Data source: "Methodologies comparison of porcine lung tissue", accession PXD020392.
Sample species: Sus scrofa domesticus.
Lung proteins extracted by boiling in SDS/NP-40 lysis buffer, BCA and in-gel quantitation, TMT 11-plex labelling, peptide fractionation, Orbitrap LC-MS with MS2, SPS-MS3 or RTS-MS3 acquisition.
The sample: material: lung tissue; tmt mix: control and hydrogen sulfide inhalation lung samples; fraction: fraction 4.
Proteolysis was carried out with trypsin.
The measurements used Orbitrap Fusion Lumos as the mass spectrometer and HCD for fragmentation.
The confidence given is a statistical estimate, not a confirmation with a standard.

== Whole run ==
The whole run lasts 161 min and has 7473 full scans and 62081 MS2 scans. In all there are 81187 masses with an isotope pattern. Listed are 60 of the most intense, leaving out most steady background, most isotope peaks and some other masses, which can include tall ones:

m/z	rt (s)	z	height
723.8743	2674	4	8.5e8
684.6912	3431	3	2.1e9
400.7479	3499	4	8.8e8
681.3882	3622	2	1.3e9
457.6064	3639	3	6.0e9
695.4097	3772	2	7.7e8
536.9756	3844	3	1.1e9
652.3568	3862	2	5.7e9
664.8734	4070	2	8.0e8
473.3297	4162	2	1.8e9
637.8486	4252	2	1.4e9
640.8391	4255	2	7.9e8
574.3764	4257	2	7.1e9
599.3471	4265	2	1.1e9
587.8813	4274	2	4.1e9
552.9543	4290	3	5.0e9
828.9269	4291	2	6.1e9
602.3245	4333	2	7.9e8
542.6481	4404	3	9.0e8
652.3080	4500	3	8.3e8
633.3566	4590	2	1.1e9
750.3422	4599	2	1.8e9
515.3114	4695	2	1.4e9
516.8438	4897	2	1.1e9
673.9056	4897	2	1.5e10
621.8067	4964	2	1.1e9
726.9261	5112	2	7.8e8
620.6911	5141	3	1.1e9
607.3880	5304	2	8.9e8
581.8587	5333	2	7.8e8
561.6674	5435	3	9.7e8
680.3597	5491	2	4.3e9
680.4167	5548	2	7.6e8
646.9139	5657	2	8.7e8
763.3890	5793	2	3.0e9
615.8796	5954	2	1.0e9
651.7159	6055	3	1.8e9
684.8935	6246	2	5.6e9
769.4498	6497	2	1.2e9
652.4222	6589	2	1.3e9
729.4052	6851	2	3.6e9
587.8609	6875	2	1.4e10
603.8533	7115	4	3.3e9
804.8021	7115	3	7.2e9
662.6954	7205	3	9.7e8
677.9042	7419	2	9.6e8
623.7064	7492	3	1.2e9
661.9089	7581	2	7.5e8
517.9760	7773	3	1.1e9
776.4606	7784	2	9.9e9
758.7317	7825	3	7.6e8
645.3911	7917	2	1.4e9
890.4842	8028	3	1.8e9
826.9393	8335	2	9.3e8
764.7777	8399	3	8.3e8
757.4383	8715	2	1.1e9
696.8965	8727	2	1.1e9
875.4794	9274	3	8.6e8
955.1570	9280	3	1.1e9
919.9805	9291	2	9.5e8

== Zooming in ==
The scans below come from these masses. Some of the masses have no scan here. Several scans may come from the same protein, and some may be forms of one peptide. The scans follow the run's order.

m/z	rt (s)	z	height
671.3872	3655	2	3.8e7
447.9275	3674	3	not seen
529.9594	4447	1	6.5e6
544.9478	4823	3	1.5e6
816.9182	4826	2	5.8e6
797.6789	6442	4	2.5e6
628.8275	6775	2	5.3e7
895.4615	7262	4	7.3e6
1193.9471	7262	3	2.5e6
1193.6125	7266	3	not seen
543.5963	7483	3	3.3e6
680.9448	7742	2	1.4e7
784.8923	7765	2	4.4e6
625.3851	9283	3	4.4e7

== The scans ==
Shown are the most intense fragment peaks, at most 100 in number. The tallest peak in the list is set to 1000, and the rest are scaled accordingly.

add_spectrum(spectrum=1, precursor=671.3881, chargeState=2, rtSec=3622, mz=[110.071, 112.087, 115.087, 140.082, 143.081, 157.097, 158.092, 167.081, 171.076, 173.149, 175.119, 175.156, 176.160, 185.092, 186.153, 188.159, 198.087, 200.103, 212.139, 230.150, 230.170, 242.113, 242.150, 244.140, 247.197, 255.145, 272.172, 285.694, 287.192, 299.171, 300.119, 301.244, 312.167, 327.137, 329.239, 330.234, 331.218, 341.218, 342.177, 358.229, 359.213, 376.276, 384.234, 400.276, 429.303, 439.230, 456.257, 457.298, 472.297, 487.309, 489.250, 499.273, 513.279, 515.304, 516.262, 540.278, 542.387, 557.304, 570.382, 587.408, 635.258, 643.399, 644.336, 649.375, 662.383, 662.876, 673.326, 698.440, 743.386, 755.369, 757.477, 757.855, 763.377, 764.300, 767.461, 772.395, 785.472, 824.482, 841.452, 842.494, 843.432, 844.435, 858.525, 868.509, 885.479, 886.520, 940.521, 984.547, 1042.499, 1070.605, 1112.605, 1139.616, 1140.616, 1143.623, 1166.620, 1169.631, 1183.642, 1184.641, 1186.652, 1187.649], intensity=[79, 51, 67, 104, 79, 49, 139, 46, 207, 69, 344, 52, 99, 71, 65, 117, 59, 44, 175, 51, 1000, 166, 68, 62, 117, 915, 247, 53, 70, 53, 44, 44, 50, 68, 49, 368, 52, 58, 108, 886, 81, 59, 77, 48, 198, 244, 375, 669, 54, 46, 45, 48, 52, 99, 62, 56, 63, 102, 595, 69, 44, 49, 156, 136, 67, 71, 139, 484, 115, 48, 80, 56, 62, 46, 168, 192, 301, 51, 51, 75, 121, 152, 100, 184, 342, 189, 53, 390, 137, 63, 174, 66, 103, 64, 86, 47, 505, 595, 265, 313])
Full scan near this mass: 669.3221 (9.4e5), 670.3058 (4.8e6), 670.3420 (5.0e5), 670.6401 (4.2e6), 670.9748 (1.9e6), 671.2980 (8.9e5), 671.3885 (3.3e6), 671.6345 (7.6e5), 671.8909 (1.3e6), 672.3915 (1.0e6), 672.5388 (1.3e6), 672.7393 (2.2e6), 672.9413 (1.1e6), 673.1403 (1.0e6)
Match: [+229.1629]-QVLQSTPSPR
Posterior probability: 99%
Source protein: PALM2-AKAP2 fusion (PALM2AKAP2, A0A8D0S1X6)
Labelled peaks:
ion	m/z
tag ion	230.170
y2-NH3	255.145
b1	358.229
b2	457.298
b3	570.382
b4	698.440
y9	984.547
y4	456.257
a1	330.234
y1	175.119
y8	885.479
b5	785.472
y2	272.172
y4-NH3	439.230
a2	429.303
y7	772.395
b6	886.520
b6-H2O	868.509
b5-H2O	767.461
y6	644.336
y1-NH3	158.092
y3-NH3	342.177
y5	557.304
a6	858.525
a5	757.477
internal PS	185.092
precursor-NH3^2	662.876
internal LQ	242.150
precursor-H2O^2	662.383
a3	542.387
b8	1070.605
internal VLQ	341.218
y5-NH3	540.278
imm. R-NH3	112.087
internal PS-CO	157.097
y7-NH3	755.369
internal PS-H2O	167.081

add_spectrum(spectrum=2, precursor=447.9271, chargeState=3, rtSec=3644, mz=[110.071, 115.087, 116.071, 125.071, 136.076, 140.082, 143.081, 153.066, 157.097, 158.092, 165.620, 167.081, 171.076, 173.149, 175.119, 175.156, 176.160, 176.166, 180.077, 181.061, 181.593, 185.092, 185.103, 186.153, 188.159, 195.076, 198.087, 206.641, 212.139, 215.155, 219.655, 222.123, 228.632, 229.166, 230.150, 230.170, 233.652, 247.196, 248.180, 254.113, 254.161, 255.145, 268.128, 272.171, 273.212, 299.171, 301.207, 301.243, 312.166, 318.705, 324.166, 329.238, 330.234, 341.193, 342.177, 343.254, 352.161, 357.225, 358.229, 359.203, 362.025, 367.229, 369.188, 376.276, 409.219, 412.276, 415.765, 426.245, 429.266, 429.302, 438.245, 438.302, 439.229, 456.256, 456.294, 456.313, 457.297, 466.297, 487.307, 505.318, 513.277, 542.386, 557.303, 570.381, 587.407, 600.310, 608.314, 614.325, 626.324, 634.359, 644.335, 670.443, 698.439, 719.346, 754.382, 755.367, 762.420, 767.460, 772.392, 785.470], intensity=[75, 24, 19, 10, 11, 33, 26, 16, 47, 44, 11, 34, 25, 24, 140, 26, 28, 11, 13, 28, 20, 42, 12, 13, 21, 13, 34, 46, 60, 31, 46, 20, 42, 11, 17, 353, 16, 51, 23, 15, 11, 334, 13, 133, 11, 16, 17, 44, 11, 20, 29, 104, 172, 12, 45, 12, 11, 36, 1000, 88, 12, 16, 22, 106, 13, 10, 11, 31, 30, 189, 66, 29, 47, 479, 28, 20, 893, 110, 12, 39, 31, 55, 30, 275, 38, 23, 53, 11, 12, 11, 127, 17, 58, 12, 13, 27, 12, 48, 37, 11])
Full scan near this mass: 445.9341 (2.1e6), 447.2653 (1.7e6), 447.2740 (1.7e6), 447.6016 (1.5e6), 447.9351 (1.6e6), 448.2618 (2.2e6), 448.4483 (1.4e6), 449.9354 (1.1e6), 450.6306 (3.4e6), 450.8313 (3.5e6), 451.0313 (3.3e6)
Same neutral mass as scan 1, in a different charge state and at about the same time. The peaks in common include that scan's b4, b5, y1, y2, y4, y5, y6 and y7.
Match: [+229.1629]-QVLQSTPSPR
Posterior probability: 99%
Source protein: PALM2-AKAP2 fusion (PALM2AKAP2, A0A8D0S1X6)
Labelled peaks:
ion	m/z
b1	358.229
b2	457.297
y4	456.256
tag ion	230.170
y2-NH3	255.145
b3	570.381
a2	429.302
a1	330.234
y1	175.119
y2	272.171
y6	644.335
y3	359.203
y4-H2O	438.245
b4	698.439
a3	542.386
b5-H2O	767.460
internal PS-CO	157.097
y4-NH3	439.229
y3-NH3	342.177
y1-NH3	158.092
y4^2	228.632
internal PS	185.092
y7	772.392
internal PS-H2O	167.081
y5	557.303
y7-NH3	755.367
a4	670.443
y7-H2O	754.382
y6-H2O	626.324
y3-H2O	341.193
b5	785.470
y2-H2O	254.161

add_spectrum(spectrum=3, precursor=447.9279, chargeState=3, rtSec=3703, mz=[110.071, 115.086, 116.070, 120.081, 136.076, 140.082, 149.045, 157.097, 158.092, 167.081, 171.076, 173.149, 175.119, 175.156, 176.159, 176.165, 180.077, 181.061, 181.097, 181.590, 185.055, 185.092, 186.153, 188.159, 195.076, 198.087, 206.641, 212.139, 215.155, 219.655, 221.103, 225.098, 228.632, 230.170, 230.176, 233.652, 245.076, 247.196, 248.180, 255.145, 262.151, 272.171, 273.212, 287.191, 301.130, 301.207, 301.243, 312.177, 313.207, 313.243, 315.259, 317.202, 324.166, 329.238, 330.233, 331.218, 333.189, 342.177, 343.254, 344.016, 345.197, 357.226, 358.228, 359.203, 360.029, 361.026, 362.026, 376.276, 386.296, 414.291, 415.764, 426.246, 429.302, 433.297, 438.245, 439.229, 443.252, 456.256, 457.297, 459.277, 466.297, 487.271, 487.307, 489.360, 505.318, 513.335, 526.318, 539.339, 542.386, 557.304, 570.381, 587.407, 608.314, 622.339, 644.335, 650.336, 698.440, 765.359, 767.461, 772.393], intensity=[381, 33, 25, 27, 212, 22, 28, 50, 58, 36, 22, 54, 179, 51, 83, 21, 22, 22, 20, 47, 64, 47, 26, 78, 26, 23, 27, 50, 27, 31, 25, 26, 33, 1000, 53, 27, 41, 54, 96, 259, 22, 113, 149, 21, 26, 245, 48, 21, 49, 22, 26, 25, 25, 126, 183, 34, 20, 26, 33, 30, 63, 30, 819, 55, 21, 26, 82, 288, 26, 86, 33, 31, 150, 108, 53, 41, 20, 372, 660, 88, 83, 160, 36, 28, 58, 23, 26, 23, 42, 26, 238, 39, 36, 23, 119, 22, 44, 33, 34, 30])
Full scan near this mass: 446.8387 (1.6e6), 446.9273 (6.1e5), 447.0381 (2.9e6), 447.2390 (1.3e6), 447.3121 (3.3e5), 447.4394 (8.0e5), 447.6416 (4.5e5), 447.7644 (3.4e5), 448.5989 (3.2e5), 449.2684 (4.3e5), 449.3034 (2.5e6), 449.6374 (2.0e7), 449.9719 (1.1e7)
Same neutral mass as scan 1, in a different charge state. The peaks in common include scan 1's b3, b4, y1, y2, y4, y5, y6 and y7.
Match: [+229.1629]-QVLQSTPSPR
Posterior probability: 99%
Source protein: PALM2-AKAP2 fusion (PALM2AKAP2, A0A8D0S1X6)
Labelled peaks:
ion	m/z
tag ion	230.170
b1	358.228
b2	457.297
y4	456.256
y2-NH3	255.145
b3	570.381
a1	330.233
y1	175.119
a2	429.302
y6	644.335
y2	272.171
y1-NH3	158.092
y3	359.203
y4-H2O	438.245
internal PS-CO	157.097
internal PS	185.092
b4	698.440
a3	542.386
y4-NH3	439.229
internal PS-H2O	167.081
b5-H2O	767.461
y4^2	228.632
y7	772.393
y5	557.304
y3-NH3	342.177

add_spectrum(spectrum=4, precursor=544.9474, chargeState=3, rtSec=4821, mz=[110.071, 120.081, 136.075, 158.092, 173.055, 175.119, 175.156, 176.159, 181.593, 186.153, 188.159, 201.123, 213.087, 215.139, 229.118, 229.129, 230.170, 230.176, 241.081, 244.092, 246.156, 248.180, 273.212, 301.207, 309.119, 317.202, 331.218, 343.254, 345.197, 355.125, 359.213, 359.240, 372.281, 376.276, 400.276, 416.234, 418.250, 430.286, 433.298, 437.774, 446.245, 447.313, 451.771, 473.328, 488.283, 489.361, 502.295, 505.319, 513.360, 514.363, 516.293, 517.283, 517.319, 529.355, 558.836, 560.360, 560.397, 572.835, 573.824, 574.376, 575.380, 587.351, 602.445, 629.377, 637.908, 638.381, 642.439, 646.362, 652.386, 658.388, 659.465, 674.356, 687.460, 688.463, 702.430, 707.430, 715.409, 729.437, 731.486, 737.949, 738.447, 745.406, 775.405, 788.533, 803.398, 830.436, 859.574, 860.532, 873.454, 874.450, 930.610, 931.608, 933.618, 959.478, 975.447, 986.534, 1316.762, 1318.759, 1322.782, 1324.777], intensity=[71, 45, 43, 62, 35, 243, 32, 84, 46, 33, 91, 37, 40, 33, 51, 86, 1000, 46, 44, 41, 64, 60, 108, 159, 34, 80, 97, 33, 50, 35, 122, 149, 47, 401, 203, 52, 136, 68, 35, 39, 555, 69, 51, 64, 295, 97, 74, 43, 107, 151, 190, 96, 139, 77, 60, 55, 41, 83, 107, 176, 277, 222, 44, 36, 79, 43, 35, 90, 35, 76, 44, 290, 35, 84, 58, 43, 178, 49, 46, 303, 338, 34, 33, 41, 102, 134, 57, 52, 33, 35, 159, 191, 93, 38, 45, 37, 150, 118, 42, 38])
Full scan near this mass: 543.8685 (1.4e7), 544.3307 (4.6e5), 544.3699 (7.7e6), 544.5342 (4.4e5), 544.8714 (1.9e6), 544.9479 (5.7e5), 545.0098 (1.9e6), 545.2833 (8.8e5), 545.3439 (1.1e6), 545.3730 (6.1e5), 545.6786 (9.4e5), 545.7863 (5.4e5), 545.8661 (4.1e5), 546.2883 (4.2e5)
Match: [+229.1629]-SEVEEN[+0.9840]GAVEIAR
Posterior probability: 99%
Source protein: Protein kinase cAMP-dependent type II regulatory subunit beta (PRKAR2B, A0A286ZNQ7)
Labelled peaks:
ion	m/z
tag ion	230.170
b2	446.245
y4	488.283
b4	674.356
y1	175.119
y5	587.351
y7	715.409
y3	359.240
a3	517.319
a2	418.250
y8	830.436
b5	803.398
a4	646.362
y2-NH3	229.129
b1	317.202
y6	658.388
y2	246.156
y1-NH3	158.092
b7	975.447
internal N[+0.9840]GA	244.092
y9	959.478
a5	775.405

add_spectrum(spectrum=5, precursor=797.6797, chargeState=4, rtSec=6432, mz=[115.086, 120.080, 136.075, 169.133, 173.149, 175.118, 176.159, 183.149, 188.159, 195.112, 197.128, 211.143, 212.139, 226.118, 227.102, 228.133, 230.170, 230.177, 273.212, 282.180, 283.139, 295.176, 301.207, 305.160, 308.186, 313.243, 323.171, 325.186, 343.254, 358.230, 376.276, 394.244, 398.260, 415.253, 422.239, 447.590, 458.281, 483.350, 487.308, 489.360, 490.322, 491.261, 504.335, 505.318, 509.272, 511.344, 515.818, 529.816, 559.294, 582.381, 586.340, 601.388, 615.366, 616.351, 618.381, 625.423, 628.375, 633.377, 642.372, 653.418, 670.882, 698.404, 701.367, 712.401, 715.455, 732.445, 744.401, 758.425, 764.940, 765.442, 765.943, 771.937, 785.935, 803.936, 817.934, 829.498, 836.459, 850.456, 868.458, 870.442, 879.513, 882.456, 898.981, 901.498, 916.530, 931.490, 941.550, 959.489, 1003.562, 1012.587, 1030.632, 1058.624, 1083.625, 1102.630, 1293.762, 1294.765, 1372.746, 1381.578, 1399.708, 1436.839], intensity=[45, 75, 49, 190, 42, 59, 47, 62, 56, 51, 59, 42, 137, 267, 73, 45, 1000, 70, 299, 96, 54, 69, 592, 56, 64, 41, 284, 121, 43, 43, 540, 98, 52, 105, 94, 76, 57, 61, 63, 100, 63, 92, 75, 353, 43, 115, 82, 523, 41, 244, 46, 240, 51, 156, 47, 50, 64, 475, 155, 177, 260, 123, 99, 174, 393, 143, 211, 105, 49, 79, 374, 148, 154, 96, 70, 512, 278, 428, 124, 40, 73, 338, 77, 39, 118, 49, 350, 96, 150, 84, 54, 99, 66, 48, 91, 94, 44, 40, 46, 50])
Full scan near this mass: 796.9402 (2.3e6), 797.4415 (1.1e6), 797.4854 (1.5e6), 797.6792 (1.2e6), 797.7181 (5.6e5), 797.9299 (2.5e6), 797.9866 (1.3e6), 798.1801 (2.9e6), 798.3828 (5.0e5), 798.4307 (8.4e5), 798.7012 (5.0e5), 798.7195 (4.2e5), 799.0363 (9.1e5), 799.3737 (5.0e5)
Match: [+229.1629]-APSSEK[+229.1629]PQGM[+15.9949]FEPPQVSSPVQEK[+229.1629]
Posterior probability: 99%
Source protein: PALM2-AKAP2 fusion (PALM2AKAP2, A0A8D0S1X6)
Labelled peaks:
ion	m/z
tag ion	230.170
b1	301.207
y1	376.276
b6^2	529.816
y5	829.498
y3	633.377
y2	505.318
b12^2	882.456
a1	273.212
internal PPQ	323.171
b9^2	670.882
b10^2	744.401
y3-NH3	616.351
b8^2	642.372
y7	1003.562
y4	732.445
internal PQV	325.186
y6	916.530
y5^2	415.253
internal PSSEK[+229.1629]	758.425
b6	1058.624
b5	701.367
internal PPQV	422.239
imm. F	120.080
b11^2	817.934
y3-H2O^2	308.186
y2-H2O	487.308
a6	1030.632
internal PQG	283.139
b2	398.260
y3-H2O	615.366
y8	1102.630
internal PPQVS	509.272
Further peaks fit a co-eluting peptide: [+229.1629]-APIAAPEPELK[+229.1629], charge 2, m/z 797.49; its peaks: y2 489.360, b3 511.344, b4 582.381, b5 653.418, y4 715.455, b7 879.513, y6 941.550, y7 1012.587, y8 1083.625, y10 1293.762

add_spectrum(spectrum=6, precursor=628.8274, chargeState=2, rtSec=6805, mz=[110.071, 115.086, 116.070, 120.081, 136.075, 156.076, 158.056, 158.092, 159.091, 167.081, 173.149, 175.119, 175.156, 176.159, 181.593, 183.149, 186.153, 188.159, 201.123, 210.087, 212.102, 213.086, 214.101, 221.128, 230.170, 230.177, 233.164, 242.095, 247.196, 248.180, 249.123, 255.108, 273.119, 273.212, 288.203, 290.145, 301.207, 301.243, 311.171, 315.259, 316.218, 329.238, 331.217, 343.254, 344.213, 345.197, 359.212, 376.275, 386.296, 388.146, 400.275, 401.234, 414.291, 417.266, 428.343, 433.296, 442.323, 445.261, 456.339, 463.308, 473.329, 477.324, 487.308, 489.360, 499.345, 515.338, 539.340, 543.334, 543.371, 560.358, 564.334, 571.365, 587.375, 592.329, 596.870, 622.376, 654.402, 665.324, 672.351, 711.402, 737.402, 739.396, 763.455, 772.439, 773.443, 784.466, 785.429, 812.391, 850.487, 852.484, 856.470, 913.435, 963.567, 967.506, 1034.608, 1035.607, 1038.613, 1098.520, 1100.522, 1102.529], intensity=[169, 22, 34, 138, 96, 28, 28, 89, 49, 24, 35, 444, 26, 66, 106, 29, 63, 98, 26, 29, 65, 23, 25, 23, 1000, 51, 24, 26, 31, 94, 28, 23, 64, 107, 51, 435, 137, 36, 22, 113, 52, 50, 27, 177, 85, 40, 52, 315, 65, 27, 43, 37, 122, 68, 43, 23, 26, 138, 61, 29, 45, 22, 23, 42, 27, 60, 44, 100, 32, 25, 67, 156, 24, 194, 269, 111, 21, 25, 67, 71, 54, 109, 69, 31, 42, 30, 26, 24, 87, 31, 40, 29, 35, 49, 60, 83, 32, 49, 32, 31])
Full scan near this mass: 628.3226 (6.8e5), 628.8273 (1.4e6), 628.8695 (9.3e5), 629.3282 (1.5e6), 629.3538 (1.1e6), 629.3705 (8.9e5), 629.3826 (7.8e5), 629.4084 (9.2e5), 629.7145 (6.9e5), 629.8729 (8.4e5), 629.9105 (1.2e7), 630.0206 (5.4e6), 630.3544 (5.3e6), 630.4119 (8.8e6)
Match: [+229.1629]-NTFFLDDR
Posterior probability: 99%
Source protein: Acid ceramidase (FRG1, A0A8D0NXU0)
Labelled peaks:
ion	m/z
tag ion	230.170
y1	175.119
y2	290.145
b3	592.329
b2	445.261
imm. F	120.081
b4	739.396
y1-NH3	158.092
b1	344.213
a4	711.402
a2	417.266
a3	564.334
y2-NH3	273.119
a1	316.218
b6	967.506
b5	852.484
y7	913.435
y3-NH3	388.146
y5	665.324
y6	812.391

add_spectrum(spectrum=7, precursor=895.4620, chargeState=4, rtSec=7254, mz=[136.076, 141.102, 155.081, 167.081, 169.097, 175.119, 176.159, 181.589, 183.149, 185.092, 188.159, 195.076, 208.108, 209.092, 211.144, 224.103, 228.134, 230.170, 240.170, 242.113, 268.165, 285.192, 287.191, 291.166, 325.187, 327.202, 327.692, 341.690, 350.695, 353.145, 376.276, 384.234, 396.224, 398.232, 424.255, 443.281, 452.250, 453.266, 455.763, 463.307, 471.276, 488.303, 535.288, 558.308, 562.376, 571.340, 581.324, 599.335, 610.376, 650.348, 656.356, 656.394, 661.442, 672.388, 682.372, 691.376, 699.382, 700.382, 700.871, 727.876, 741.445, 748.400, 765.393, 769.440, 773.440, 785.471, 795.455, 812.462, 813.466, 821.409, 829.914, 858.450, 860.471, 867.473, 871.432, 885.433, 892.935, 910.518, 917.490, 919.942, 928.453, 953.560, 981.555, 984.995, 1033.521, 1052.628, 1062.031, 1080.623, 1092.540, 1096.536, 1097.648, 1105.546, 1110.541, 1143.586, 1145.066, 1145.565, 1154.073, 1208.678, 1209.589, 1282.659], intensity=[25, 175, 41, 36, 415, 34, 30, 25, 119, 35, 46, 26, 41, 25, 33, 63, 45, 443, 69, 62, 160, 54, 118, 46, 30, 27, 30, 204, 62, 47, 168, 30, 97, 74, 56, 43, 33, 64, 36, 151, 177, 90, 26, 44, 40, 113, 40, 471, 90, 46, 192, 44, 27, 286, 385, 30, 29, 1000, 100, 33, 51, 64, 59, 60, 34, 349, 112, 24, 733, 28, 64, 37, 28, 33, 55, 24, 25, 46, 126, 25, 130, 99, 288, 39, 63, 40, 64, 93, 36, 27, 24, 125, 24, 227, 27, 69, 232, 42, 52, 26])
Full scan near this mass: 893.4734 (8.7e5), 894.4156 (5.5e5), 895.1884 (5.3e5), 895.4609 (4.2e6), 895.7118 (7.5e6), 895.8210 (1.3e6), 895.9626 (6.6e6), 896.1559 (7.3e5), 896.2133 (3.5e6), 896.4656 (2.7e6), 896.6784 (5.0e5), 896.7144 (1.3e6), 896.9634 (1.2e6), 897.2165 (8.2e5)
Match: [+229.1629]-GPSQTLPAVQPSGPINM[+15.9949]EETRPEGSYFSK[+229.1629]
Posterior probability: 98%
Source protein: PALM2-AKAP2 fusion (PALM2AKAP2, A0A8D0S1X6)
Labelled peaks:
ion	m/z
b5	700.382
b6	813.466
b4	599.335
tag ion	230.170
internal PA	169.097
b5-H2O	682.372
a6	785.471
b8	981.555
a5	672.388
y8	1143.586
b3	471.276
internal PA-CO	141.102
y1	376.276
internal PAV	268.165
y2	463.307
y6	917.490
internal LP-CO	183.149
b1	287.191
a4	571.340
b6-H2O	795.455
y10^2	700.871
a8	953.560
internal PAVQ	396.224
b9	1080.623
y3	610.376
y12^2	829.914
b3-H2O	453.266
internal PSG-H2O	224.103
internal PSG	242.113
y11^2	765.393
b7	910.518
y9^2	650.348
internal VQ	228.134
a3	443.281
b10	1208.678
internal GP	155.081
a9	1052.628
b4-H2O	581.324
internal PS-H2O	167.081
internal PS	185.092
y4	773.440
internal LP	211.144
internal PSGPI	452.250
internal VQP	325.187
y5	860.471
y9-NH3	1282.659
imm. Y	136.076

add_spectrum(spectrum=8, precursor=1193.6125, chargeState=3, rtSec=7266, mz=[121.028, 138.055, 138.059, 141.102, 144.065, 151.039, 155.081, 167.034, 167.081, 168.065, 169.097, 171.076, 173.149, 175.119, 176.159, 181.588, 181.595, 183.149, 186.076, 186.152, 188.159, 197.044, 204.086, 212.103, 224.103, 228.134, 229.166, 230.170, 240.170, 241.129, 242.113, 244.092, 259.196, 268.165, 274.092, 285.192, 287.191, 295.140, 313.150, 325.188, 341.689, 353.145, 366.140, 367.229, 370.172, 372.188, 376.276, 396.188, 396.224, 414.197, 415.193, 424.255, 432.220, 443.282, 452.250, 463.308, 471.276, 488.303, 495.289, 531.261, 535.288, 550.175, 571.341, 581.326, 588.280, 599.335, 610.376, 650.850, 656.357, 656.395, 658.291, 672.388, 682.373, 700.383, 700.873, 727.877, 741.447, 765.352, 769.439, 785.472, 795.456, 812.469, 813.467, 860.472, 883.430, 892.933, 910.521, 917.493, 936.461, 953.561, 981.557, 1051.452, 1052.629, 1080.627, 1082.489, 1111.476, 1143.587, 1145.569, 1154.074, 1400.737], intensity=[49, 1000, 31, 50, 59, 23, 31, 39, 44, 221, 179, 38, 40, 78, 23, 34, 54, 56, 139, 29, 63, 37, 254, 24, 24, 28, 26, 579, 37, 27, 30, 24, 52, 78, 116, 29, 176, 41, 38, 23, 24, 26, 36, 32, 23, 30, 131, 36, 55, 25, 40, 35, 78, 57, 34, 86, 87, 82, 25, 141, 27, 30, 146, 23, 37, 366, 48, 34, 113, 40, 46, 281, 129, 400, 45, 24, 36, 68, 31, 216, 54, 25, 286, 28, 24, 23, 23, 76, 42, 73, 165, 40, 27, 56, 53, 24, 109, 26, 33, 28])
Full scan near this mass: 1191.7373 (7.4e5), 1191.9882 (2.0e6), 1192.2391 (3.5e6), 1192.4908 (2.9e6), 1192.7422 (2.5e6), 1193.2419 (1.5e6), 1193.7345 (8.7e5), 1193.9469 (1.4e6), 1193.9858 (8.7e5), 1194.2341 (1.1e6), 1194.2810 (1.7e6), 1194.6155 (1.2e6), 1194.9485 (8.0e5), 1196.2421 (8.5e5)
The same neutral mass as scan 7, in a different charge state and at about the same time. Recurring here: scan 7's b9, y1, y2, y3, y5, y6, y8 and y10^2.
Match: [+229.1629]-GPSQTLPAVQPSGPINM[+15.9949]EETRPEGSYFSK[+229.1629]
Posterior probability: 99%
Source protein: PALM2-AKAP2 fusion (PALM2AKAP2, A0A8D0S1X6)
Labelled peaks:
ion	m/z
tag ion	230.170
b5	700.383
b4	599.335
b6	813.467
a5	672.388
a6	785.472
b1	287.191
b8	981.557
a4	571.341
y1	376.276
b5-H2O	682.373
y8	1143.587
b3	471.276
y2	463.308
internal PAV	268.165
y6	917.493
a8	953.561
a3	443.282
b9	1080.627
internal PAVQ	396.224
b6-H2O	795.456
a1	259.196
y3	610.376
y10^2	700.873
internal PSQ-H2O	295.140
internal PSQ	313.150
internal PSGPI	452.250
internal PSG	242.113
y5	860.472
y10	1400.737
a9	1052.629
internal PSQT	414.197
internal PSG-H2O	224.103
b4-H2O	581.326
internal VQP	325.188
b7	910.521
internal QPSG	370.172

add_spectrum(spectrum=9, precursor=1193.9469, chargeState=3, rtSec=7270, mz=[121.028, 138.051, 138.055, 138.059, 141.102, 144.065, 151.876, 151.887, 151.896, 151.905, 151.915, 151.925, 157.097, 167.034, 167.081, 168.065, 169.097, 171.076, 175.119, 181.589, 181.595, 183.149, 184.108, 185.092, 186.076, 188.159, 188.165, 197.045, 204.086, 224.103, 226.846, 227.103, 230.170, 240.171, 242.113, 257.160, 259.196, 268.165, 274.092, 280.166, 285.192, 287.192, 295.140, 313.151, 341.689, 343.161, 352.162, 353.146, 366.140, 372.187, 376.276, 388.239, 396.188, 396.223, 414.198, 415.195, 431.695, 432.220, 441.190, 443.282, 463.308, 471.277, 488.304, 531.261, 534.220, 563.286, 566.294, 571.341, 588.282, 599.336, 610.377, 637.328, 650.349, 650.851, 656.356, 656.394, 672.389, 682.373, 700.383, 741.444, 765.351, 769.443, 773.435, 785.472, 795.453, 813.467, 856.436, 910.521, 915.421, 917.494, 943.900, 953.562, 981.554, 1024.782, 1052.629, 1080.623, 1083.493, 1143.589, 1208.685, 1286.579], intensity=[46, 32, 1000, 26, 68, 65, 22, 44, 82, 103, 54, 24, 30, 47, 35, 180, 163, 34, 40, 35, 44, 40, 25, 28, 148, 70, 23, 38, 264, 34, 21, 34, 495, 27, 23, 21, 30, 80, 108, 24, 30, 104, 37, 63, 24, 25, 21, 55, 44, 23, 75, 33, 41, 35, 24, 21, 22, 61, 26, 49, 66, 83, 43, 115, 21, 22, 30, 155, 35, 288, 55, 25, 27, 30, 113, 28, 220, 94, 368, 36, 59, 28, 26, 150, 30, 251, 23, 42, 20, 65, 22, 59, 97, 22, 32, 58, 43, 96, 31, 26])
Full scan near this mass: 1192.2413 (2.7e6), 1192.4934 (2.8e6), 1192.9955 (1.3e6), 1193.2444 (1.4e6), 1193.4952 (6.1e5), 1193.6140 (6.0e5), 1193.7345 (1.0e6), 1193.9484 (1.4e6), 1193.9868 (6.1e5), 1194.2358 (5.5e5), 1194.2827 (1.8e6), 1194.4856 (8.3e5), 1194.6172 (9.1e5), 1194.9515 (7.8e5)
Match: [+229.1629]-GPSQTLPAVQPSGPINM[+15.9949]EETRPEGSYFSK[+229.1629] at M+1
Posterior probability: 65%
Other contenders: [+229.1629]-GPSQTLPAVQPSGP[+15.9949]INMEETRPEGSYFSK[+229.1629] at M+1 (15%); [+229.1629]-GPSQTLPAVQP[+15.9949]SGPINMEETRPEGSYFSK[+229.1629] at M+1 (15%)
Positional isomers that this scan does not fully resolve.
Source protein: PALM2-AKAP2 fusion (PALM2AKAP2, A0A8D0S1X6)
Labelled peaks for the leading candidate:
ion	m/z
tag ion	230.170
b5	700.383
b4	599.336
b6	813.467
a5	672.389
a4	571.341
a6	785.472
b1	287.192
b8	981.554
y8	1143.589
b5-H2O	682.373
b3	471.277
internal PAV	268.165
y1	376.276
y2	463.308
y6	917.494
internal PSQ	313.151
a8	953.562
b9	1080.623
y3	610.377
a3	443.282
b7	910.521
internal PSQ-H2O	295.140
internal PAVQ	396.223
internal PSG-H2O	224.103
a9	1052.629
b10	1208.685
b6-H2O	795.453
internal PSGPIN	566.294
a1	259.196
y9^2 13C	650.851
y9^2	650.349
y4	773.435
internal PSQT	414.198
internal PSG	242.113
internal PEGSY	534.220

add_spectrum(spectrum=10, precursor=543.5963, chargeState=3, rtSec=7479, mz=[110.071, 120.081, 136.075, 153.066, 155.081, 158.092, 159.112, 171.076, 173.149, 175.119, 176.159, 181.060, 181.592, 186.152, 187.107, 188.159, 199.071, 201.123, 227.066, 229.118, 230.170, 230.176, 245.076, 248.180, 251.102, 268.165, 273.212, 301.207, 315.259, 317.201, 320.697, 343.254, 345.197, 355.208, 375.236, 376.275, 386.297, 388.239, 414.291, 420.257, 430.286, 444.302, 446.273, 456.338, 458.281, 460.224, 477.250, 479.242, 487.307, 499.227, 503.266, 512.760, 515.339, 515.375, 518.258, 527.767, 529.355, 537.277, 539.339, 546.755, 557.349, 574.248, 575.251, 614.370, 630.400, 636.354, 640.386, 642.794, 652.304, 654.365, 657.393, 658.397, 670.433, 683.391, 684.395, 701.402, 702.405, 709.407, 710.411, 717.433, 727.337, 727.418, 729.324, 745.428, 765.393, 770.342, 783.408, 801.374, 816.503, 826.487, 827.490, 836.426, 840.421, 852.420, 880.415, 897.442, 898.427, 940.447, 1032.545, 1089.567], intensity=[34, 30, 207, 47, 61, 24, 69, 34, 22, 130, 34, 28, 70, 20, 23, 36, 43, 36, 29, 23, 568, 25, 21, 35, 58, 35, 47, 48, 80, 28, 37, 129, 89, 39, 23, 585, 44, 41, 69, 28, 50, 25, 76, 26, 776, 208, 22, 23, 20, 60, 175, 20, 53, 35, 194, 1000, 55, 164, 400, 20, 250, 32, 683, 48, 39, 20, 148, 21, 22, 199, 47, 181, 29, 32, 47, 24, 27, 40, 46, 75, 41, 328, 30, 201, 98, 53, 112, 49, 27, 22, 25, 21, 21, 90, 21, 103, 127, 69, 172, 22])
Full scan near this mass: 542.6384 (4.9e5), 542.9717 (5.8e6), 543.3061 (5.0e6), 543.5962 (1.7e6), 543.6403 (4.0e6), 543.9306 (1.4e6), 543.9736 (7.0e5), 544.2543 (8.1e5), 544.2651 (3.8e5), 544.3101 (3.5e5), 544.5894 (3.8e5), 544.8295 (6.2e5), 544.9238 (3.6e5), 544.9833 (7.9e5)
Match: unidentified

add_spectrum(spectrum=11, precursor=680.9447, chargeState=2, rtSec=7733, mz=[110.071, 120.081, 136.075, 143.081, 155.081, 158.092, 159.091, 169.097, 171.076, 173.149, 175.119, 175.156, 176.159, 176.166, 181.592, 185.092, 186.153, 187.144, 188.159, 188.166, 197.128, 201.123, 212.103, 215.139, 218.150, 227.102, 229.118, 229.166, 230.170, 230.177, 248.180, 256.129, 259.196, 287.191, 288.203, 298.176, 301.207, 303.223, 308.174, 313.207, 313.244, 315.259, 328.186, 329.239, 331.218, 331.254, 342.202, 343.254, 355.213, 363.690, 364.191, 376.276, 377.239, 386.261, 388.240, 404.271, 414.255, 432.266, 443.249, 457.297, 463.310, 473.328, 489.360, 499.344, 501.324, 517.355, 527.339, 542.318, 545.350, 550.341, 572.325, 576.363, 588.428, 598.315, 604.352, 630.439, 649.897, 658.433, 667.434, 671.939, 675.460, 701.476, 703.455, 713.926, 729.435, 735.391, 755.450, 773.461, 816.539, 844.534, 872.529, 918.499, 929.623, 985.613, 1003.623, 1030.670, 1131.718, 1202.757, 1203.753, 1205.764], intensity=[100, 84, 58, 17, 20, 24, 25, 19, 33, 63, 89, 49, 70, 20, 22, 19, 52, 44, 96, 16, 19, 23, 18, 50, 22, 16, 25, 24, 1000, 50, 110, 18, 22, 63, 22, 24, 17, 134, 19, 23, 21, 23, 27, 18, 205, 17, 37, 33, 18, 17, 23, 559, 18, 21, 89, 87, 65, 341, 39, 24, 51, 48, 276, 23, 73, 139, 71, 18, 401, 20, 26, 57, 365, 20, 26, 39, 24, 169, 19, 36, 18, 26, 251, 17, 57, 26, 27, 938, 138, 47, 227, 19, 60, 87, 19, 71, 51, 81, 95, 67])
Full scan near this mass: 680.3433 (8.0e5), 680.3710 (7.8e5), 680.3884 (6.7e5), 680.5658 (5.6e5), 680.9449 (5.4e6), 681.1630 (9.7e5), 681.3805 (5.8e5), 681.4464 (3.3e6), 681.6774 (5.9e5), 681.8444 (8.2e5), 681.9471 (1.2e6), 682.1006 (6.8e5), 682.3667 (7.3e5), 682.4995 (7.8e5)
Match: [+229.1629]-TTLIDVIK[+229.1629]
Posterior probability: 99%
Source protein: Acid ceramidase (FRG1, A0A8D0NXU0)
Labelled peaks:
ion	m/z
tag ion	230.170
b5	773.461
y1	376.276
b3	545.350
y3	588.428
b2	432.266
y2	489.360
y4	703.455
b6	872.529
b1	331.218
b4	658.433
a3	517.355
y5	816.539
a1	303.223
a2	404.271
b7	985.613
b3-H2O	527.339
y7	1030.670
b2-H2O	414.255
y6	929.623
internal TL	215.139
a6	844.534
internal TL-CO	187.144
a4	630.439
internal TLID	443.249
internal LID	342.202
precursor-H2O^2	671.939
b5-H2O	755.450
internal IDV	328.186
internal ID	229.118
internal ID-CO	201.123
internal TL-H2O	197.128

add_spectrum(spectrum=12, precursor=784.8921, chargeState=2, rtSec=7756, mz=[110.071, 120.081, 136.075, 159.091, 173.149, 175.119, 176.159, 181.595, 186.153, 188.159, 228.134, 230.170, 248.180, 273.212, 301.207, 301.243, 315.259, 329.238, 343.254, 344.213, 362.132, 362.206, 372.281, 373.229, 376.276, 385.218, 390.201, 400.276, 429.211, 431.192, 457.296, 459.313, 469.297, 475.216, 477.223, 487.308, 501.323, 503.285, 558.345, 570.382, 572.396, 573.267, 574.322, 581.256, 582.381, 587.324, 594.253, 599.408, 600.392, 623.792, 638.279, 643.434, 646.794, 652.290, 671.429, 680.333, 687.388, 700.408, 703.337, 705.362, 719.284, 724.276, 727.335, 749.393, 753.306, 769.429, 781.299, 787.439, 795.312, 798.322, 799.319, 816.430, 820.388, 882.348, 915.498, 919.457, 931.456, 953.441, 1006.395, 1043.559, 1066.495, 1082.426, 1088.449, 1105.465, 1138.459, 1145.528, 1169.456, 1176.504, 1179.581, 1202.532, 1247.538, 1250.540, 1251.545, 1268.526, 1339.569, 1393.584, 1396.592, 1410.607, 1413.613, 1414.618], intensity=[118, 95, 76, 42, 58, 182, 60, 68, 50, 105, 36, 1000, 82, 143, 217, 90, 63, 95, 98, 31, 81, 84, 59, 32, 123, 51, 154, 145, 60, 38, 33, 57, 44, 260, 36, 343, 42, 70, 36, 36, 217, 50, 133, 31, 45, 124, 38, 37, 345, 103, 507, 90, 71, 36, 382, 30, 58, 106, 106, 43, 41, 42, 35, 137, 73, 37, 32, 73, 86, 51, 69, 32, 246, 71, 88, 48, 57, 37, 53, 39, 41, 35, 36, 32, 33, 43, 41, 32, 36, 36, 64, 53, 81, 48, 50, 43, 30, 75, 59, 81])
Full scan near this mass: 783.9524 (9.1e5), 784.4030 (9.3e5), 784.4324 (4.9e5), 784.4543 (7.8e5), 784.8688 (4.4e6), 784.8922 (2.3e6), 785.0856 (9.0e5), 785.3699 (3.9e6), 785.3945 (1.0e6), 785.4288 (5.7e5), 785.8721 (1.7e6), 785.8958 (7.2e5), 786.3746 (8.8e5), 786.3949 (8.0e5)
Match: [+229.1629]-C[+57.0215]LAMDVQAFER
Posterior probability: 90%
Source protein: Protein kinase cAMP-dependent type II regulatory subunit beta (PRKAR2B, A0A286ZNQ7)
Labelled peaks:
ion	m/z
tag ion	230.170
b5	820.388
y1	175.119
b1	390.201
y6	749.393
b3	574.322
imm. F	120.081
a1	362.206
b2	503.285
b6	919.457
b4	705.362
y9	1066.495
y10	1179.581

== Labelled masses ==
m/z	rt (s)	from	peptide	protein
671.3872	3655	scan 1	[+229.1629]-QVLQSTPSPR	PALM2AKAP2
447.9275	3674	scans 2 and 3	[+229.1629]-QVLQSTPSPR	PALM2AKAP2
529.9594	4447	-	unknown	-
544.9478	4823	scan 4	[+229.1629]-SEVEEN[+0.9840]GAVEIAR	PRKAR2B
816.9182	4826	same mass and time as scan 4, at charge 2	[+229.1629]-SEVEEN[+0.9840]GAVEIAR	PRKAR2B
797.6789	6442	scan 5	[+229.1629]-APSSEK[+229.1629]PQGM[+15.9949]FEPPQVSSPVQEK[+229.1629]	PALM2AKAP2
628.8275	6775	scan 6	[+229.1629]-NTFFLDDR	FRG1
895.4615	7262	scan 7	[+229.1629]-GPSQTLPAVQPSGPINM[+15.9949]EETRPEGSYFSK[+229.1629]	PALM2AKAP2
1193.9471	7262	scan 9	[+229.1629]-GPSQTLPAVQPSGPINM[+15.9949]EETRPEGSYFSK[+229.1629] at M+1 (site uncertain)	PALM2AKAP2
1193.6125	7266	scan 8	[+229.1629]-GPSQTLPAVQPSGPINM[+15.9949]EETRPEGSYFSK[+229.1629]	PALM2AKAP2
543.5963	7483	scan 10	unknown	-
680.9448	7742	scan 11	[+229.1629]-TTLIDVIK[+229.1629]	FRG1
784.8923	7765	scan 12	[+229.1629]-C[+57.0215]LAMDVQAFER	PRKAR2B
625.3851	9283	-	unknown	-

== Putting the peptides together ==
- Scans 1, 2, 3, 5, 7, 8 and 9: 3 peptides of PALM2-AKAP2 fusion (PALM2AKAP2, A0A8D0S1X6). These scans cover residues 1082-1104, 1123-1151 and 1209-1218 of its 1343 residues.
- Scans 4 and 12: 2 peptides of Protein kinase cAMP-dependent type II regulatory subunit beta (PRKAR2B, A0A286ZNQ7). These scans cover residues 383-395 and 425-435 of its 470 residues.
- Scans 6 and 11: 2 peptides of Acid ceramidase (FRG1, A0A8D0NXU0). These scans cover residues 454-461 and 499-506 of its 523 residues.